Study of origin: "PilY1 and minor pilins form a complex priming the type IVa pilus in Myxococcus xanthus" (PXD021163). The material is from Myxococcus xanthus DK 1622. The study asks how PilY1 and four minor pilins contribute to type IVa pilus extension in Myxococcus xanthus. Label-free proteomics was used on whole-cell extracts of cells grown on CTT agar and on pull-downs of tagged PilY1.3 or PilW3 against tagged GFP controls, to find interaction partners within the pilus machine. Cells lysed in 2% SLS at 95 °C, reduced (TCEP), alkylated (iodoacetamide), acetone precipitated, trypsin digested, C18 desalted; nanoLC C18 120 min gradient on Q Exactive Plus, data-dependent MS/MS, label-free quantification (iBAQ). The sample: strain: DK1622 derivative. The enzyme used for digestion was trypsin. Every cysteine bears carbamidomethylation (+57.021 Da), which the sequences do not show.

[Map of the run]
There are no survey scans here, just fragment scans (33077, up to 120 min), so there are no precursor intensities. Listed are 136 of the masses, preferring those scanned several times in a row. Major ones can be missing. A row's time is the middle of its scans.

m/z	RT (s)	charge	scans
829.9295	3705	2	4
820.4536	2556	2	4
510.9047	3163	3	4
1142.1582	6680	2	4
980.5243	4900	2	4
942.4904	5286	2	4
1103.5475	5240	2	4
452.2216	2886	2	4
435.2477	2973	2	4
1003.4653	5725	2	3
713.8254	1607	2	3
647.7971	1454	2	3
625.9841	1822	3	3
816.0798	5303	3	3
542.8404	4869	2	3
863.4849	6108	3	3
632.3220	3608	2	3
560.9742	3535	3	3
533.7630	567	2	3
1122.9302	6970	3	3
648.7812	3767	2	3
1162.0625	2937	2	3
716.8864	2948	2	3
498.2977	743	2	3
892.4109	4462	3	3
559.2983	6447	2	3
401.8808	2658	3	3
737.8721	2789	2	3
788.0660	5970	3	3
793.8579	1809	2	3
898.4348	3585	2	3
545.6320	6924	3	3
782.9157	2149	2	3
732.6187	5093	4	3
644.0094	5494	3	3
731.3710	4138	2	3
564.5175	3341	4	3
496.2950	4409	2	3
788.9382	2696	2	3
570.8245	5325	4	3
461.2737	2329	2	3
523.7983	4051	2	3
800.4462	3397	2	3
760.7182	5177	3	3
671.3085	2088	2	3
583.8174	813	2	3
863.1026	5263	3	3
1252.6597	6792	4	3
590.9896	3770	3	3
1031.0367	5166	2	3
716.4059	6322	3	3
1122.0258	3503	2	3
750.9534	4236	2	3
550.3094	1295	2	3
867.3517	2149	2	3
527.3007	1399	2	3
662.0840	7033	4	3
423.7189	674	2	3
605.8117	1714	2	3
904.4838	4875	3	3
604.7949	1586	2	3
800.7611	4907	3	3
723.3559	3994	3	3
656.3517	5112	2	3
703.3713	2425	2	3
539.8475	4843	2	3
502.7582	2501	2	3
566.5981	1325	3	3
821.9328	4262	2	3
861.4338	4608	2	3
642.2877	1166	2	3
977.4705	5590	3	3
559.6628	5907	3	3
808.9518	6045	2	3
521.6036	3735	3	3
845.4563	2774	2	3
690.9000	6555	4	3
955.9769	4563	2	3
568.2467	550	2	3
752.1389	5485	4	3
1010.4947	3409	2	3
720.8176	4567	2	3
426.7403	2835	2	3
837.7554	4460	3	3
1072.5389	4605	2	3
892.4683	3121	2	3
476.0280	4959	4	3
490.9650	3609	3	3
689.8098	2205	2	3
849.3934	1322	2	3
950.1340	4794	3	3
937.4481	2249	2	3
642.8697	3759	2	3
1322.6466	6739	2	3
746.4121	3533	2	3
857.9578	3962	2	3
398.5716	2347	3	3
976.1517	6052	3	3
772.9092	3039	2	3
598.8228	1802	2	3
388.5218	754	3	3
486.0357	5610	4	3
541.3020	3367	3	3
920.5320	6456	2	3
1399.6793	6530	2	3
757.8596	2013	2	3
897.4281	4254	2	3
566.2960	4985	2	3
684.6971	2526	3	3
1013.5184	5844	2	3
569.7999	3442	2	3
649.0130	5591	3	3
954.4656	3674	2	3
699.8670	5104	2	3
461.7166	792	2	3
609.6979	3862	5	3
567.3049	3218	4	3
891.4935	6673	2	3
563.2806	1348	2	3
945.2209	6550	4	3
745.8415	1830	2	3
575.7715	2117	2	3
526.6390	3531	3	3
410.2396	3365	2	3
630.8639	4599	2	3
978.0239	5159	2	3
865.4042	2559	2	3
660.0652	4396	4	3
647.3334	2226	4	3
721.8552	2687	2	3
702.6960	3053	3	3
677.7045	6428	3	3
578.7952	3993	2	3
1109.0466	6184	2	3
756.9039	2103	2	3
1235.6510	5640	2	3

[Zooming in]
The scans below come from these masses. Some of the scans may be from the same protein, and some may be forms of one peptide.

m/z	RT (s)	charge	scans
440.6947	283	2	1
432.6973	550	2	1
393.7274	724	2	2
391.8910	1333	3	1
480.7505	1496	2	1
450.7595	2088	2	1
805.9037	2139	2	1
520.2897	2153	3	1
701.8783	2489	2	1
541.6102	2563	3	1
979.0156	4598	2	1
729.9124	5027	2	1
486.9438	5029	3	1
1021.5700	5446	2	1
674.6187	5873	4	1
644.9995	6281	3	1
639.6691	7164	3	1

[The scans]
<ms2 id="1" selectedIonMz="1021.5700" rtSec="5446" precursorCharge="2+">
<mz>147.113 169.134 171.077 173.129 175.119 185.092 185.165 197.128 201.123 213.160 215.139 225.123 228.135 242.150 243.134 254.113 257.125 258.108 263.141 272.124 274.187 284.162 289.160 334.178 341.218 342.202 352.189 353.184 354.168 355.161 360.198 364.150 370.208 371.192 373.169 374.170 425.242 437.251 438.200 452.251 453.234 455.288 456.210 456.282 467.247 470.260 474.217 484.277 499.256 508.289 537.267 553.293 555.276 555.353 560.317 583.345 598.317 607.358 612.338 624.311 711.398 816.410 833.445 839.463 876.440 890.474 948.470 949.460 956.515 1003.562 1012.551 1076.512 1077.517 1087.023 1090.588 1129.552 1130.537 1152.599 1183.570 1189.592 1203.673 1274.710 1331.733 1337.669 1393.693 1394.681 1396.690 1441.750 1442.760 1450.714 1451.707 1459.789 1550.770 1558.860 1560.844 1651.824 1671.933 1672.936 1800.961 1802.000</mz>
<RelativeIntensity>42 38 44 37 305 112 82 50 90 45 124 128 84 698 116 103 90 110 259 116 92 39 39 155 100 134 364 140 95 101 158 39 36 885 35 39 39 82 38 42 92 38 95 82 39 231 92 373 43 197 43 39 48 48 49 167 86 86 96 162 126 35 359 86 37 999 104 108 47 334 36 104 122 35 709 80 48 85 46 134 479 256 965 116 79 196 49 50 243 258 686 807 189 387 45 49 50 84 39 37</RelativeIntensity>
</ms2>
Candidate sequences:
#1 LQELVQGALSLGPEVAYVR | secure, 99%
Peak labels: y1 (175.119), y2 (274.187), y3 (437.251), y4 (508.289), y5 (607.358), y7 (833.445), y8 (890.474), y9 (1003.562), y10 (1090.588), y11 (1203.673), y12 (1274.710), y13 (1331.733), y14 (1459.789), y15 (1558.860), y16 (1671.933), b2 (242.150), b3 (371.192), b4 (484.277), b5 (583.345), b6 (711.398), b8 (839.463), y14-17 (1442.760), y18-17^2+ (956.515), b2-17 (225.123), b3-18 (353.184), b3-17 (354.168), b4-17 (467.247), a4 (456.282), a5 (555.353), internal-LS-28 (173.129), internal-LV-28 (185.165), internal-LS (201.123), internal-LV (213.160), internal-EL-28 (215.139), internal-VQ (228.135), internal-EL (243.134), internal-QGA (257.125), internal-QE (258.108), internal-YV (263.141), internal-VAY (334.178), internal-LVQ (341.218), internal-ELV (342.202), internal-QGAL (370.208), internal-QELV (470.260), y16 isotope (1672.936)
Likely also present: TTSTTVGGFLQDSWSIANR, charge 2, m/z 1021.00; its peaks: y2 (289.160), y3 (360.198), y5 (560.317), y9 (1076.512), y10 (1189.592), y12 (1393.693), y13 (1450.714)

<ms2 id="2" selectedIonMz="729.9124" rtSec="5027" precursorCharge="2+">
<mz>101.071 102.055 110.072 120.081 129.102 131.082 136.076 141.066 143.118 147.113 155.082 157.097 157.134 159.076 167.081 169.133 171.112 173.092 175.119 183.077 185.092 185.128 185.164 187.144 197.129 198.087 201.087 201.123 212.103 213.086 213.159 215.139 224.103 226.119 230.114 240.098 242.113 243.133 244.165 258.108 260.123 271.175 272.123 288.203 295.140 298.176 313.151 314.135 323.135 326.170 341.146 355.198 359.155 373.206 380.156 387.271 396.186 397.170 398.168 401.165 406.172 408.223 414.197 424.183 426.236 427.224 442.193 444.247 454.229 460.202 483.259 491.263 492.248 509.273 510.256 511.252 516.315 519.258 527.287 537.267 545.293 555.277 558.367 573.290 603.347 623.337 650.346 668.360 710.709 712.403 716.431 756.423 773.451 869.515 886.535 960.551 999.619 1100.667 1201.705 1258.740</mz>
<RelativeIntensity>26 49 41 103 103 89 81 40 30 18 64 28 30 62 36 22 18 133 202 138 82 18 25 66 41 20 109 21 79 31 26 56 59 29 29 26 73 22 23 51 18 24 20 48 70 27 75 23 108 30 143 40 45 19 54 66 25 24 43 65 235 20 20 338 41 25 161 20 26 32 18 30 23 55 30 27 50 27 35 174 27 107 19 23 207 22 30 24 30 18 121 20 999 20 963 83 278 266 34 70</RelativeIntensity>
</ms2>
Candidate sequences:
#1 EAGTTILGLSEVIR | secure, 99%
Peak labels: y1 (175.119), y2 (288.203), y3 (387.271), y4 (516.315), y5 (603.347), y6 (716.431), y7 (773.451), y8 (886.535), y9 (999.619), y10 (1100.667), y11 (1201.705), y12 (1258.740), b2 (201.087), b3 (258.108), b4 (359.155), b5 (460.202), b6 (573.290), y2-17 (271.175), y7-17 (756.423), y8-17 (869.515), b2-18 (183.077), b3-18 (240.098), b4-18 (341.146), b5-18 (442.193), b6-18 (555.277), b7-18 (668.360), a1 (102.055), a2 (173.092), a3 (230.114), a6 (545.293), internal-GT-28 (131.082), internal-GT-18 (141.066), internal-LG-28 (143.118), internal-GT (159.076), internal-LG (171.112), internal-VI-28 (185.164), internal-TI-28 (187.144), internal-TI-18 (197.129), internal-LS (201.123), internal-VI (213.159), internal-TI (215.139), internal-GTT-18 (242.113), internal-GTT (260.123), internal-GTTI (373.206)

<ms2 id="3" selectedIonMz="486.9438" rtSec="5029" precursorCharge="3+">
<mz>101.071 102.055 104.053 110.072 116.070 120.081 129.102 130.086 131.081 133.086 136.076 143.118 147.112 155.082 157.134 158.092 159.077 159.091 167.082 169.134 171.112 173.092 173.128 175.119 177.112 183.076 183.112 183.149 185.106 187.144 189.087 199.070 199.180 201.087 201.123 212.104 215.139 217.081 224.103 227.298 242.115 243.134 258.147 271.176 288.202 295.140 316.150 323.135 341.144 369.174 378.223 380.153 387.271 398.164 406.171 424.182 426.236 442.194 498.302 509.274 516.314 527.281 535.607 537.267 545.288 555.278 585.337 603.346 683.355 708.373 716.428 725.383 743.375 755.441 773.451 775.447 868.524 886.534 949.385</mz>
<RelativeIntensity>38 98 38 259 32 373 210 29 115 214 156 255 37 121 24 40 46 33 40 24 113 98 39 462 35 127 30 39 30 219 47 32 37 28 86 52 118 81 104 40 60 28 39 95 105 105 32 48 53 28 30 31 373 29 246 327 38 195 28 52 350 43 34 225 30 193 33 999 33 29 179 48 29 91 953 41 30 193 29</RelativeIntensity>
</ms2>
The same neutral mass as scan 2, in a different charge state and at about the same time. Shared peaks include scan 2's y1, y2, y3, y4, y5, y6, y7 and y8.
Candidate sequences:
#1 EAGTTILGLSEVIR | secure, 99%
Peak labels: y1 (175.119), y2 (288.202), y3 (387.271), y4 (516.314), y5 (603.346), y6 (716.428), y7 (773.451), y8 (886.534), b2 (201.087), y1-17 (158.092), y2-17 (271.176), y4-18 (498.302), y5-18 (585.337), y7-18 (755.441), y7-18^2+ (378.223), y8-18 (868.524), b2-18 (183.076), b4-18 (341.144), b5-18 (442.194), b6-18 (555.278), b8-18 (725.383), a1 (102.055), a2 (173.092), internal-GT-28 (131.081), internal-LG-28 (143.118), internal-GT (159.077), internal-LG (171.112), internal-LS-28 (173.128), internal-LS-18 (183.112), internal-TI-28 (187.144), internal-SE-28 (189.087), internal-SE-18 (199.070), internal-LS (201.123), internal-TI (215.139), internal-SE (217.081), internal-GLS (258.147), internal-SEV (316.150)

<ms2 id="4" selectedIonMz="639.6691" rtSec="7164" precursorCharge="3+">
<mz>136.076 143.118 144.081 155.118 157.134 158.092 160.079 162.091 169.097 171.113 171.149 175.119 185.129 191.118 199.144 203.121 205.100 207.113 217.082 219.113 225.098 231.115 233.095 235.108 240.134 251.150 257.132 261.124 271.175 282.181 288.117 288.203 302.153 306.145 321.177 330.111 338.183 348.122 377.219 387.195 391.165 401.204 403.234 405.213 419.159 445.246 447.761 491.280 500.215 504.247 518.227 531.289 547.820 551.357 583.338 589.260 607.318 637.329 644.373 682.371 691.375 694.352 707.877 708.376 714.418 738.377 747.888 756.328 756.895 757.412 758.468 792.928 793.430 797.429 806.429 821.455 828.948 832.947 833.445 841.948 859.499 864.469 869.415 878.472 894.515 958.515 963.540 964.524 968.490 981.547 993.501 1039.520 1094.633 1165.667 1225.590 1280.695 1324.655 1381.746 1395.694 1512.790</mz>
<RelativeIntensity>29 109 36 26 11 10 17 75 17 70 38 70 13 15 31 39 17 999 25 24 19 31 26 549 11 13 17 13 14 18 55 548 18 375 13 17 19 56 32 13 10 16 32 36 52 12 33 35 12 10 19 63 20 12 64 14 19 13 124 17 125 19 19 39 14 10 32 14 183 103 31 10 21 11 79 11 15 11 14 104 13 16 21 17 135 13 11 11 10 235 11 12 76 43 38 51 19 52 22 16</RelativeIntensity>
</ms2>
Candidate sequences:
#1 SFAVMTDALSHLLQDLR | secure, 99%
Peak labels: y1 (175.119), y2 (288.203), y3 (403.234), y4 (531.289), y5 (644.373), y7 (894.515), y7^2+ (447.761), y8 (981.547), y8^2+ (491.280), y9 (1094.633), y9^2+ (547.820), y10 (1165.667), y10^2+ (583.338), y11 (1280.695), y12 (1381.746), y12^2+ (691.375), y13 (1512.790), y13^2+ (756.895), y14^2+ (806.429), y15^2+ (841.948), b2 (235.108), b3 (306.145), b4 (405.213), y1-17 (158.092), y2-17 (271.175), y8-18 (963.540), y8-17 (964.524), y12-18^2+ (682.371), y13-18^2+ (747.888), y14-18^2+ (797.429), y15-18^2+ (832.947), a2 (207.113), a4 (377.219), internal-AV-28 (143.118), internal-AL-28 (157.134), internal-AV (171.113), internal-AL (185.129), internal-FA-28 (191.118), internal-VM-28 (203.121), internal-MT-28 (205.100), internal-TD (217.082), internal-FA (219.113), internal-SH (225.098), internal-VM (231.115), internal-MT (233.095), internal-HL (251.150), internal-TDA (288.117), internal-AVM (302.153), internal-MTD-18 (330.111), internal-LSH (338.183), internal-MTD (348.122), internal-TDAL (401.204), internal-MTDA (419.159), y15-18^2+ isotope (833.445)

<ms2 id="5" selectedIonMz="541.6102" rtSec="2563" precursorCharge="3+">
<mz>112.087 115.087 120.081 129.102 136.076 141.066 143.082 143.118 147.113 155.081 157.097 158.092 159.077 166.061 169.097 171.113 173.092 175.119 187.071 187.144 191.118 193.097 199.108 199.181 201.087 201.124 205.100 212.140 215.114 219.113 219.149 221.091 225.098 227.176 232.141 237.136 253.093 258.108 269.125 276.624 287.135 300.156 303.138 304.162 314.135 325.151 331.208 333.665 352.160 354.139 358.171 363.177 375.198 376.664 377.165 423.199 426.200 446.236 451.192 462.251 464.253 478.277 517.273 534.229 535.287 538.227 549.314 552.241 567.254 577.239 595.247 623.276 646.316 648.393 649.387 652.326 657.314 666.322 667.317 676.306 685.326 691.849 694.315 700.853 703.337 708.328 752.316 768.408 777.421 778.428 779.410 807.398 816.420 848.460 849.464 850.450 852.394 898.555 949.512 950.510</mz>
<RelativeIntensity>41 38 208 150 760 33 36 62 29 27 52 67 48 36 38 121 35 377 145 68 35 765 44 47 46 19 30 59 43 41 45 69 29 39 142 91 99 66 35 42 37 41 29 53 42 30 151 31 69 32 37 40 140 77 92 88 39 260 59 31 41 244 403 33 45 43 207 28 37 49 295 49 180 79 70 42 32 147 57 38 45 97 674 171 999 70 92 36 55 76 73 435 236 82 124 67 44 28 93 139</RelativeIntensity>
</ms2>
Candidate sequences:
#1 VHDADGVLLGEAAAER | secure, 99%
Peak labels: y1 (175.119), y2 (304.162), y3 (375.198), y4 (446.236), y5 (517.273), y6 (646.316), y7 (703.337), y8 (816.420), b2 (237.136), b3 (352.160), b4 (423.199), b5 (538.227), b6 (595.247), b7 (694.315), b8 (807.398), y1-17 (158.092), y2-17 (287.135), y3-17 (358.171), y7-18 (685.326), b6-18 (577.239), b7-18 (676.306), a6 (567.254), a7 (666.322), a8 (779.410), internal-AA-28 (115.087), internal-GV-28 (129.102), internal-AA (143.082), internal-LG-28 (143.118), internal-GV (157.097), internal-DA-28 (159.077), internal-LG (171.113), internal-EA-28 (173.092), internal-DA (187.071), internal-LL-28 (199.181), internal-EA (201.087), internal-HD-28 (225.098), internal-LL (227.176), internal-HD (253.093), internal-GEA (258.108), internal-LGE (300.156), R-17 immonium (112.087)
Likely also present: GYPTDHTAEVAFVGR, charge 3, m/z 540.60; its peaks: b2 (221.091), y2 (232.141), y3 (331.208), y4 (478.277), y5 (549.314), y7 (777.421), y8 (848.460), y9 (949.512)

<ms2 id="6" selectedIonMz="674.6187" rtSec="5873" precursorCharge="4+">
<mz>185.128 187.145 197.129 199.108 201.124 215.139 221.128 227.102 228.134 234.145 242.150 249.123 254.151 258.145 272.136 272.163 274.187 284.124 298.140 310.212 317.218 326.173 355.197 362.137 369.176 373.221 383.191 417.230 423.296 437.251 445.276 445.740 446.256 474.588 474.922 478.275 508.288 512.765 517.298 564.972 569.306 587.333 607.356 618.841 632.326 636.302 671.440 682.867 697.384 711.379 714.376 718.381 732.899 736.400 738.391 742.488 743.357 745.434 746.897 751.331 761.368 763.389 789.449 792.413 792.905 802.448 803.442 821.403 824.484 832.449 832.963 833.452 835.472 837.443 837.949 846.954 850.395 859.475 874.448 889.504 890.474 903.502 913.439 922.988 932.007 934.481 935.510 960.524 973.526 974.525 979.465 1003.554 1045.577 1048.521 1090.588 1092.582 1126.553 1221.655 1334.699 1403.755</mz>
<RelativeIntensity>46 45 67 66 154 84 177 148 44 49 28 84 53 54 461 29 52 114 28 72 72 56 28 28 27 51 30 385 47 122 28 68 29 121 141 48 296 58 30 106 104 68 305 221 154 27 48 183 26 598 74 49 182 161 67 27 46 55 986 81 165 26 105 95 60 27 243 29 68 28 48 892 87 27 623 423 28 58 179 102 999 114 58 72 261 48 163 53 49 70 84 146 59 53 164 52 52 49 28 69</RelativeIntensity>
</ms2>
Relative to scan 1, this peptide measures about 653.32 Da heavier. The peaks in common include that scan's y2, y3, y4, y5, y7, y8, y9 and y10.
Candidate sequences:
#1 RDPERLQELVQGALSLGPEVAYVR | secure, 99%
Peak labels: y2 (274.187), y3 (437.251), y4 (508.288), y5 (607.356), y6 (736.400), y7 (833.452), y7^2+ (417.230), y8 (890.474), y8^2+ (445.740), y9 (1003.554), y10 (1090.588), b2 (272.136), b8^2+ (512.765), b9^2+ (569.306), b10^2+ (618.841), b11^2+ (682.867), b12^2+ (711.379), b12^3+ (474.588), b13^2+ (746.897), b14^2+ (803.442), b15^2+ (846.954), b15^3+ (564.972), b16^2+ (903.502), b17^2+ (932.007), b13-17^2+ (738.391), b15-18^2+ (837.949), internal-AL (185.128), internal-PE-28 (199.108), internal-LS (201.124), internal-PE (227.102), internal-VQ (228.134), internal-LQ (242.150), internal-SLG (258.145), internal-GPE (284.124), internal-PEV (326.173), internal-SLGP (355.197), internal-GPEV (383.191), b12^3+ isotope (474.922)
Likely also present: TFPAEAVCLATGGPGIVFGR, charge 3, m/z 674.02; its peaks: b2 (249.123), y4 (478.275), y7 (745.434), y9 (859.475), y10 (960.524), y14 (1403.755)

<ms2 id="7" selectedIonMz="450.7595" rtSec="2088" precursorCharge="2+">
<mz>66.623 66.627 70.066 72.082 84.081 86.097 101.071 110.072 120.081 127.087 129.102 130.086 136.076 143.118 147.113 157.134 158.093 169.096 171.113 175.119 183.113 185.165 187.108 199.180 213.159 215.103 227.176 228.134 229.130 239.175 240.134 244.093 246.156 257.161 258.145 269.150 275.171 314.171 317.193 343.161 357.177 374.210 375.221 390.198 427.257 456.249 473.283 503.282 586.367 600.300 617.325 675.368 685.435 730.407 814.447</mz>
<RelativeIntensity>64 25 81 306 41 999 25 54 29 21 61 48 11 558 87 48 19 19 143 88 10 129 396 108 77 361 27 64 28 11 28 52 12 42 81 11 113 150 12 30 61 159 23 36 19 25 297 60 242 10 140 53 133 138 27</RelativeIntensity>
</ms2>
Candidate sequences:
#1 GLLNEVQK | secure, 99%
Peak labels: y1 (147.113), y2 (275.171), y4 (503.282), y5 (617.325), y6 (730.407), b2 (171.113), y1-18 (129.102), y1-17 (130.086), y2-18 (257.161), y2-17 (258.145), y5-17 (600.300), a2 (143.118), internal-LL-28 (199.180), internal-LL (227.176), internal-LN (228.134), internal-NE (244.093), internal-NEV (343.161), internal-LNE (357.177), V immonium (72.082), K-17 immonium (84.081), L/I immonium (86.097), Q immonium (101.071)
Likely also present: DVVIVGAAR, charge 2, m/z 450.27; its peaks: y1 (175.119), b2 (215.103), y2 (246.156), b3 (314.171), y3 (317.193), b4 (427.257), y5 (473.283), y6 (586.367), y7 (685.435)

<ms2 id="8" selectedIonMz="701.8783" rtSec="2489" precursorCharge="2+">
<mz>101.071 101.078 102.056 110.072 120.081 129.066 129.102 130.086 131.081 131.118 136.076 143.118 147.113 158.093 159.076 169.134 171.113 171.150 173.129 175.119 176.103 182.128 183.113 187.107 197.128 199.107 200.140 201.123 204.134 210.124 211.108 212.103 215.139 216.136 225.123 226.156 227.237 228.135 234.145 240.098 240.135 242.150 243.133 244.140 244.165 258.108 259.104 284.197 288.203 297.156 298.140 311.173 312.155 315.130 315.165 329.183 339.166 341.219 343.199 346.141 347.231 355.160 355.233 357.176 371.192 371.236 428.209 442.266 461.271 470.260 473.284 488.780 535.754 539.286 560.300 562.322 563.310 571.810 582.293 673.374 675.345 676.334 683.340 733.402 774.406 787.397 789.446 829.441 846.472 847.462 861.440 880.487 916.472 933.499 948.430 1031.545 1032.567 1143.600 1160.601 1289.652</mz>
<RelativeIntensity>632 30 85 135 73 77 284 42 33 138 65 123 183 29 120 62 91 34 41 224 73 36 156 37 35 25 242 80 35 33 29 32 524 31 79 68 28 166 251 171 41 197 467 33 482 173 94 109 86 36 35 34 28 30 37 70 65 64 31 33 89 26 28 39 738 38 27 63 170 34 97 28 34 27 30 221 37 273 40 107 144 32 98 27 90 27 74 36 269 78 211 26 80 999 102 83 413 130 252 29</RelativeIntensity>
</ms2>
Candidate sequences:
#1 IEQVSGNLTNLSK | secure, 99%
Peak labels: y1 (147.113), y2 (234.145), y3 (347.231), y4 (461.271), y5 (562.322), y7 (789.446), y8 (846.472), y9 (933.499), y10 (1032.567), b2 (243.133), b3 (371.192), b4 (470.260), y1-18 (129.102), y1-17 (130.086), y2-18 (216.136), y8-17 (829.441), y9-17 (916.472), y11-17 (1143.600), y11-18^2+ (571.810), b2-18 (225.123), b5-18 (539.286), a2 (215.139), a3 (343.199), a4 (442.266), internal-LS-28 (173.129), internal-LS-18 (183.113), internal-VS (187.107), internal-QV-28 (200.140), internal-LS (201.123), internal-QV (228.135), internal-EQ-18 (240.098), internal-EQ (258.108), internal-SGN (259.104), internal-QVS-18 (297.156), internal-NLT-18 (311.173), internal-QVS (315.165), internal-NLT (329.183), internal-EQV-18 (339.166), internal-EQV (357.176), Q immonium (101.071), E immonium (102.056)

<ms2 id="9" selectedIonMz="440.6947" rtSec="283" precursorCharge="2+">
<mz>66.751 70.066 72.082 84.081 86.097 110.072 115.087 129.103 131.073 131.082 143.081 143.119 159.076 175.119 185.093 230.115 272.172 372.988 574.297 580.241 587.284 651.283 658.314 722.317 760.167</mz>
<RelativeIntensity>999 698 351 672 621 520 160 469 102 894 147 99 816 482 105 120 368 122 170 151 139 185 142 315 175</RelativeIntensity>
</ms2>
Candidate sequences:
#1 SAAAEM(ox)ER | secure, 99%
Peak labels: y1 (175.119), y4 (580.241), y5 (651.283), y6 (722.317), b2 (159.076), b3 (230.115), y5-64 (587.284), y6-64 (658.314), a2 (131.082)

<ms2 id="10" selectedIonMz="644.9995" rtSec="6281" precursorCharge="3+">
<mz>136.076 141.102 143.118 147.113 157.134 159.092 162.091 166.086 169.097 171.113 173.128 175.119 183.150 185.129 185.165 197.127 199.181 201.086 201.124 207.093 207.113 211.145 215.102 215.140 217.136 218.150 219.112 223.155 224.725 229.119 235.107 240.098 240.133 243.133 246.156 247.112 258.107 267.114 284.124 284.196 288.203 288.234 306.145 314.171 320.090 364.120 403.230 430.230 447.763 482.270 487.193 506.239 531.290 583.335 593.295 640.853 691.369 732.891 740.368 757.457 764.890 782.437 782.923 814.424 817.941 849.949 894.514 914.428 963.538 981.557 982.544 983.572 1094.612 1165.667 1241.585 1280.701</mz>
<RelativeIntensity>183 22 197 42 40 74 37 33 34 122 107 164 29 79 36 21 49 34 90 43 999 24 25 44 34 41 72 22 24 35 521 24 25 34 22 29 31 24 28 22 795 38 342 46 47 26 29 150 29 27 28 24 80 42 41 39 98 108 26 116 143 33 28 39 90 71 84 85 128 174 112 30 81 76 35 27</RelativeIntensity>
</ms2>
Against scan 4, the neutral mass is about 15.99 Da heavier. The peaks in common include that scan's y7, y7^2+, y8, y9, y10, y10^2+, y11 and y12^2+. Shifted by that mass, divided by the ion's charge: scan 4's y13^2+ to 764.890, y14^2+ to 814.424, y15^2+ to 849.949.
Candidate sequences:
#1 SFAVM(ox)TDALSHLLQDLR | secure, 99%
Peak labels: y1 (175.119), y2 (288.203), y3 (403.230), y4 (531.290), y6 (757.457), y7 (894.514), y7^2+ (447.763), y8 (981.557), y9 (1094.612), y10 (1165.667), y10^2+ (583.335), y11 (1280.701), y11^2+ (640.853), y12^2+ (691.369), y13^2+ (764.890), y14^2+ (814.424), y15^2+ (849.949), b2 (235.107), b3 (306.145), y5-17^2+ (314.171), y8-18 (963.538), y8-18^2+ (482.270), y13-64^2+ (732.891), y15-64^2+ (817.941), a2 (207.113), internal-AV-28 (143.118), internal-AL-28 (157.134), internal-AV (171.113), internal-LS-28 (173.128), internal-AL (185.129), internal-LS (201.124), internal-FA (219.112), internal-DL (229.119), internal-VM(ox) (247.112), internal-M(ox)TD (364.120)
Likely also present: YDAHPMSMVSSTVAALSSFYPDAK, charge 4, m/z 644.55; its peaks: y1 (147.113), y2 (218.150), y4 (430.230), b4 (487.193), y5 (593.295), y8 (914.428)

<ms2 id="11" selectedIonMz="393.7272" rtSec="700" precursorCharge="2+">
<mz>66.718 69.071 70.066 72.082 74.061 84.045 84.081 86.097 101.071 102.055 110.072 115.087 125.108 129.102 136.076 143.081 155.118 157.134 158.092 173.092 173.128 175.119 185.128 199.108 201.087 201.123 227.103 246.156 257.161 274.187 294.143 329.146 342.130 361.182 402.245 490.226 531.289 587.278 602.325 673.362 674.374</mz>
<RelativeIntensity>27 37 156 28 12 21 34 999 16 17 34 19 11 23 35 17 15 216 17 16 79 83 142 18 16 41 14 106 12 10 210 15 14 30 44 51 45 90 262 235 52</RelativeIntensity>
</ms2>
Candidate sequences:
#1 IAAEQVR | secure, 99%
Peak labels: y1 (175.119), y2 (274.187), y3 (402.245), y4 (531.289), y5 (602.325), y6 (673.362), b2 (185.128), y1-17 (158.092), y2-17 (257.161), a2 (157.134), internal-AA-28 (115.087), internal-AA (143.081), internal-AE-28 (173.092), internal-AE (201.087), internal-AEQ (329.146), V immonium (72.082), E-18 immonium (84.045), L/I immonium (86.097), Q immonium (101.071), E immonium (102.055)

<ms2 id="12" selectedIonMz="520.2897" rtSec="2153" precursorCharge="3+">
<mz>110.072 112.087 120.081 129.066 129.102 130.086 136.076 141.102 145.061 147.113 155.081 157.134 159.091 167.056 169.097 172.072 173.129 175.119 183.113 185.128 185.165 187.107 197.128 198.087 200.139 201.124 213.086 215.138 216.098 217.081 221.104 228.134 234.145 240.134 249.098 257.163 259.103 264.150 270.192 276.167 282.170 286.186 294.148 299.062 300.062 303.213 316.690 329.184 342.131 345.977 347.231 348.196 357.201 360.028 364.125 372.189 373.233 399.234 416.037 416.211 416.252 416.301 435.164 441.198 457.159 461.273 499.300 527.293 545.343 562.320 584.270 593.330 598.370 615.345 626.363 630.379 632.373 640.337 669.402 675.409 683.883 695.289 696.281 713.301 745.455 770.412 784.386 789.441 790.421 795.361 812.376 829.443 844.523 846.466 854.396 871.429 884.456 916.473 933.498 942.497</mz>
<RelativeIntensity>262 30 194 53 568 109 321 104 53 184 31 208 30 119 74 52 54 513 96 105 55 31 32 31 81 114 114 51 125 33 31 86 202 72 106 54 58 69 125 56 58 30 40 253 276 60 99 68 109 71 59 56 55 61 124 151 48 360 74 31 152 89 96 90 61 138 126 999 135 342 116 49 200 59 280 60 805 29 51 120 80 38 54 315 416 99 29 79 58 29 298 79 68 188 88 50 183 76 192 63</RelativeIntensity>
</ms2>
Against scan 8, this peptide measures about 156.11 Da heavier. The peaks in common include scan 8's y1, y2, y3, y4, y5, y7, y8 and y9. Shifted by that mass: that scan's b2 to 399.234 (b3 here), b3 to 527.293 (b4 here), b4 to 626.363 (b5 here).
Candidate sequences:
#1 RIEQVSGNLTNLSK | secure, 99%
Peak labels: y1 (147.113), y2 (234.145), y3 (347.231), y4 (461.273), y5 (562.320), y6 (675.409), y7 (789.441), y8 (846.466), y9 (933.498), b2 (270.192), b3 (399.234), b4 (527.293), b4^2+ (264.150), b5 (626.363), b6^2+ (357.201), b7 (770.412), b8 (884.456), y1-18 (129.102), y1-17 (130.086), y8-17 (829.443), y9-17 (916.473), b6-18^2+ (348.196), a4 (499.300), a5 (598.370), internal-SGN (259.103), internal-NLT (329.184), internal-QVSG (372.189), internal-TNLS (416.211), R-17 immonium (112.087)

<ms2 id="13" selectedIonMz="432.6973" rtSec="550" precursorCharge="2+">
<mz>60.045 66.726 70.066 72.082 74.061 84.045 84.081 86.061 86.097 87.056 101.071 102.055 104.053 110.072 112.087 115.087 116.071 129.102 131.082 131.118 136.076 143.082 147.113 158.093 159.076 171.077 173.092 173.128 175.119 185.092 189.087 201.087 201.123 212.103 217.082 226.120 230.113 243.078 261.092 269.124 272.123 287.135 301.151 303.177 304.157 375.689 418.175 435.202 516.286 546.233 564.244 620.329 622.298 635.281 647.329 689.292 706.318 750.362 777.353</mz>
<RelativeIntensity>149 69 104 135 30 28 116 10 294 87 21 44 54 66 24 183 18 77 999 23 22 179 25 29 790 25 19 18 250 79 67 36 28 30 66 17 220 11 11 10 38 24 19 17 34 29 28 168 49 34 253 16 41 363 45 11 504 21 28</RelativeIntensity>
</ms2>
Compared with scan 9, the neutral mass is about 15.99 Da lighter. Recurring here: scan 9's b2, b3 and y1. Shifted by that mass: scan 9's y4 to 564.244, y5 to 635.281, y6 to 706.318.
Candidate sequences:
#1 SAAAEMER | secure, 99%
Peak labels: y1 (175.119), y3 (435.202), y4 (564.244), y5 (635.281), y6 (706.318), y7 (777.353), b2 (159.076), b3 (230.113), b4 (301.151), y1-17 (158.093), y2-17 (287.135), y3-17 (418.175), y4-18 (546.233), y6-17 (689.292), b3-18 (212.103), a1 (60.045), a2 (131.082), internal-AA-28 (115.087), internal-AA (143.082), internal-AE-28 (173.092), internal-AE (201.087), internal-EM-18 (243.078), internal-EM (261.092), internal-AAE (272.123), E-18 immonium (84.045), E immonium (102.055), M immonium (104.053), R-17 immonium (112.087)

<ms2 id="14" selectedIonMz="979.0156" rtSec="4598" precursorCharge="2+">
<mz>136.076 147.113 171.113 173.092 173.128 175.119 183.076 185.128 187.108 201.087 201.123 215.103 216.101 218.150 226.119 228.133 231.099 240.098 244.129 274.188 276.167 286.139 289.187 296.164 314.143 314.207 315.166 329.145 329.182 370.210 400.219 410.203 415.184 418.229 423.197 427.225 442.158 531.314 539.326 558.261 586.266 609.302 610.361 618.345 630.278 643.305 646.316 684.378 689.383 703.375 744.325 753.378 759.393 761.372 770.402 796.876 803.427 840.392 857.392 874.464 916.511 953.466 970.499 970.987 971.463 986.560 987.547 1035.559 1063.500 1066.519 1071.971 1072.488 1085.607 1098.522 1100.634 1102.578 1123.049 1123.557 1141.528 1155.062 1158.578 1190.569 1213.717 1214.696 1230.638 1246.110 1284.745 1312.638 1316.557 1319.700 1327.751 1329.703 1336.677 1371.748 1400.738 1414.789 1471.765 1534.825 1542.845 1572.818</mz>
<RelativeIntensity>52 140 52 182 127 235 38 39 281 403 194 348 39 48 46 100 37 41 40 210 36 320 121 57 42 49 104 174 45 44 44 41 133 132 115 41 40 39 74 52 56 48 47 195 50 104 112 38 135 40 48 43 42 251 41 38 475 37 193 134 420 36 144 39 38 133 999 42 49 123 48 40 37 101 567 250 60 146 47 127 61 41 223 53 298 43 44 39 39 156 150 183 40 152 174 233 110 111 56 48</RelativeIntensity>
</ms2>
Candidate sequences:
#1 DVAEQSNLLALNASIEAAK | secure, 99%
Peak labels: y1 (147.113), y2 (218.150), y3 (289.187), y4 (418.229), y5 (531.314), y6 (618.345), y7 (689.383), y8 (803.427), y9 (916.511), y10 (987.547), y11 (1100.634), y12 (1213.717), y13 (1327.751), y14 (1414.789), y15 (1542.845), b2 (215.103), b3 (286.139), b4 (415.184), b6 (630.278), y2-17 (201.123), y4-18 (400.219), b9-17 (953.466), a2 (187.108), internal-VA (171.113), internal-AE-28 (173.092), internal-AE-18 (183.076), internal-LA (185.128), internal-AE (201.087), internal-NL (228.133), internal-SNL (315.166), internal-AEQ (329.145), internal-ALNA (370.210)

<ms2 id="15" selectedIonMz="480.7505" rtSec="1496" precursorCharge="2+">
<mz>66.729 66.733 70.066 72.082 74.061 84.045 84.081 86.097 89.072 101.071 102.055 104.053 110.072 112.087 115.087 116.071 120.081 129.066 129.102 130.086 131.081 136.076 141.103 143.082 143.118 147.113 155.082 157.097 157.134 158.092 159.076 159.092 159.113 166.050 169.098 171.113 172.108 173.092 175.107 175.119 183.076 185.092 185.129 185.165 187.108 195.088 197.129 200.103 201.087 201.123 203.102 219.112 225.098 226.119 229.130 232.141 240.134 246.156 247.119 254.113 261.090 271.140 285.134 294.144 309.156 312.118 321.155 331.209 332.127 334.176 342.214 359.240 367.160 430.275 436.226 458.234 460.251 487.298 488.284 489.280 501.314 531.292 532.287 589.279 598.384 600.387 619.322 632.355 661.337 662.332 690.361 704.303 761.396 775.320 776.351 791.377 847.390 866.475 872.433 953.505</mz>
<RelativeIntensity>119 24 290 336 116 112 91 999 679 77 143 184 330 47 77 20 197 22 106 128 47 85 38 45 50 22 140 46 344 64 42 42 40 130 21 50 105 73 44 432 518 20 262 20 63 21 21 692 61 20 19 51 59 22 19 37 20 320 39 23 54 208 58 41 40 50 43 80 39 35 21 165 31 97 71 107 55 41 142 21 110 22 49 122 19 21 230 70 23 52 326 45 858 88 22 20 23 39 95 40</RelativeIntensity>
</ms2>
Candidate sequences:
#1 AQAAMELAR | secure, 99%
Peak labels: y1 (175.119), y2 (246.156), y3 (359.240), y4 (488.284), y5 (619.322), y6 (690.361), y7 (761.396), b2 (200.103), b3 (271.140), y1-17 (158.092), y2-17 (229.130), y3-17 (342.214), y8-17 (872.433), y8-18^2+ (436.226), b2-17 (183.076), b3-17 (254.113), a2 (172.108), internal-AA-28 (115.087), internal-AA (143.082), internal-LA-28 (157.134), internal-LA (185.129), internal-ME (261.090), internal-AME (332.127), E-18 immonium (84.045), L/I immonium (86.097), Q immonium (101.071), E immonium (102.055), M immonium (104.053), R-17 immonium (112.087)

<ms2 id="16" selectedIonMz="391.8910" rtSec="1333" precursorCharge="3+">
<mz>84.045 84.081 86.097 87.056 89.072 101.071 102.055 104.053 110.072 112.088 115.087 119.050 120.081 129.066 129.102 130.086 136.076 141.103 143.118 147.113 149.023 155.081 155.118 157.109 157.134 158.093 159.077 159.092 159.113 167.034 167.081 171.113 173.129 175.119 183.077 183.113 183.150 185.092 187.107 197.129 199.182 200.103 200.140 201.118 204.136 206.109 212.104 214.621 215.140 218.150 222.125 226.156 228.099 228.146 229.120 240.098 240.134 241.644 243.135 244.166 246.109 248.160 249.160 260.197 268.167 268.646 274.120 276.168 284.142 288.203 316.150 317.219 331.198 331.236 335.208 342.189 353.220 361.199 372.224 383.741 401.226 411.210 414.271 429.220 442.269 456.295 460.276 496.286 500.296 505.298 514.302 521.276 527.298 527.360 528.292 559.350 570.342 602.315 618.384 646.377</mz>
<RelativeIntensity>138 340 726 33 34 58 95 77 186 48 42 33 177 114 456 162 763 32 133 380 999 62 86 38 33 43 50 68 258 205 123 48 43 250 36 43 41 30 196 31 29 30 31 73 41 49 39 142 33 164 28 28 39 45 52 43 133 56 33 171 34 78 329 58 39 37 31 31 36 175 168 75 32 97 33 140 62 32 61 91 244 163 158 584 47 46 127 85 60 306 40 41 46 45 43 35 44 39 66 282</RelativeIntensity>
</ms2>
Candidate sequences:
#1 RANSVSVELAK | secure, 99%
Peak labels: y1 (147.113), y2 (218.150), y3 (331.236), y4 (460.276), y5 (559.350), y6 (646.377), b2 (228.146), b3 (342.189), b4 (429.220), b5 (528.292), y1-18 (129.102), y1-17 (130.086), y2-18 (200.140), y4-18 (442.269), y4-17^2+ (222.125), b4-18 (411.210), b4-18^2+ (206.109), a4 (401.226), a5 (500.296), internal-SVE (316.150), E-18 immonium (84.045), K-17 immonium (84.081), L/I immonium (86.097), N immonium (87.056), E immonium (102.055), R-17 immonium (112.088)

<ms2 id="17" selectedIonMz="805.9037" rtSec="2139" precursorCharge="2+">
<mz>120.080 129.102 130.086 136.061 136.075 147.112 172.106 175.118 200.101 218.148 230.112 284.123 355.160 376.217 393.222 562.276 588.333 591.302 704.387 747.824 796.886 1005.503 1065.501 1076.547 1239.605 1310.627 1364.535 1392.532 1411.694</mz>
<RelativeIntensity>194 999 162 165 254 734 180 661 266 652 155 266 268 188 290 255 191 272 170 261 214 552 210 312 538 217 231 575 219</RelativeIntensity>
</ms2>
Candidate sequences:
#1 QATAYADSVISQTQK | secure, 99%
Peak labels: y1 (147.112), y3 (376.217), y5 (591.302), y6 (704.387), y9 (1005.503), y10 (1076.547), y11 (1239.605), y12 (1310.627), y13 (1411.694), b2 (200.101), y1-18 (129.102), y1-17 (130.086), y7-18^2+ (393.222), b3-17 (284.123), b4-17 (355.160), a2 (172.106), p-18^2+ (796.886), internal-QT (230.112), Y immonium (136.075)

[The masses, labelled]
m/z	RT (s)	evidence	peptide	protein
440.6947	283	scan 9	SAAAEM(ox)ER	mcp
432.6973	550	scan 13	SAAAEMER	mcp
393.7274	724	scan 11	IAAEQVR	mcp
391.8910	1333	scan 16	RANSVSVELAK	mcp
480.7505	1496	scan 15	AQAAMELAR	mcp
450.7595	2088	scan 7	GLLNEVQK	mcp
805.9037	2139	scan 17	QATAYADSVISQTQK	mcp
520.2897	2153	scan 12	RIEQVSGNLTNLSK	mcp
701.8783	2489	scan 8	IEQVSGNLTNLSK	mcp
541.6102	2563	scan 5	VHDADGVLLGEAAAER	mcp
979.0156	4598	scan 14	DVAEQSNLLALNASIEAAK	mcp
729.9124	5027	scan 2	EAGTTILGLSEVIR	mcp
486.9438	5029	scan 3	EAGTTILGLSEVIR	mcp
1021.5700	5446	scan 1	LQELVQGALSLGPEVAYVR	mcp
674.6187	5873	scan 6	RDPERLQELVQGALSLGPEVAYVR	mcp
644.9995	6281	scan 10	SFAVM(ox)TDALSHLLQDLR	mcp
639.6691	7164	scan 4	SFAVMTDALSHLLQDLR	mcp

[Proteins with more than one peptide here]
- Scans 1, 2, 3, 4, 5, 6, 7, 8, 9, 10, 11, 12, 13, 14, 15, 16 and 17: 14 peptides of Methyl accepting chemotaxis protein (mcp, Q1D8X3). These scans cover residues 63-73, 83-122, 248-272, 311-325, 377-395, 419-433, 449-471 and 514-527 of its 538 residues.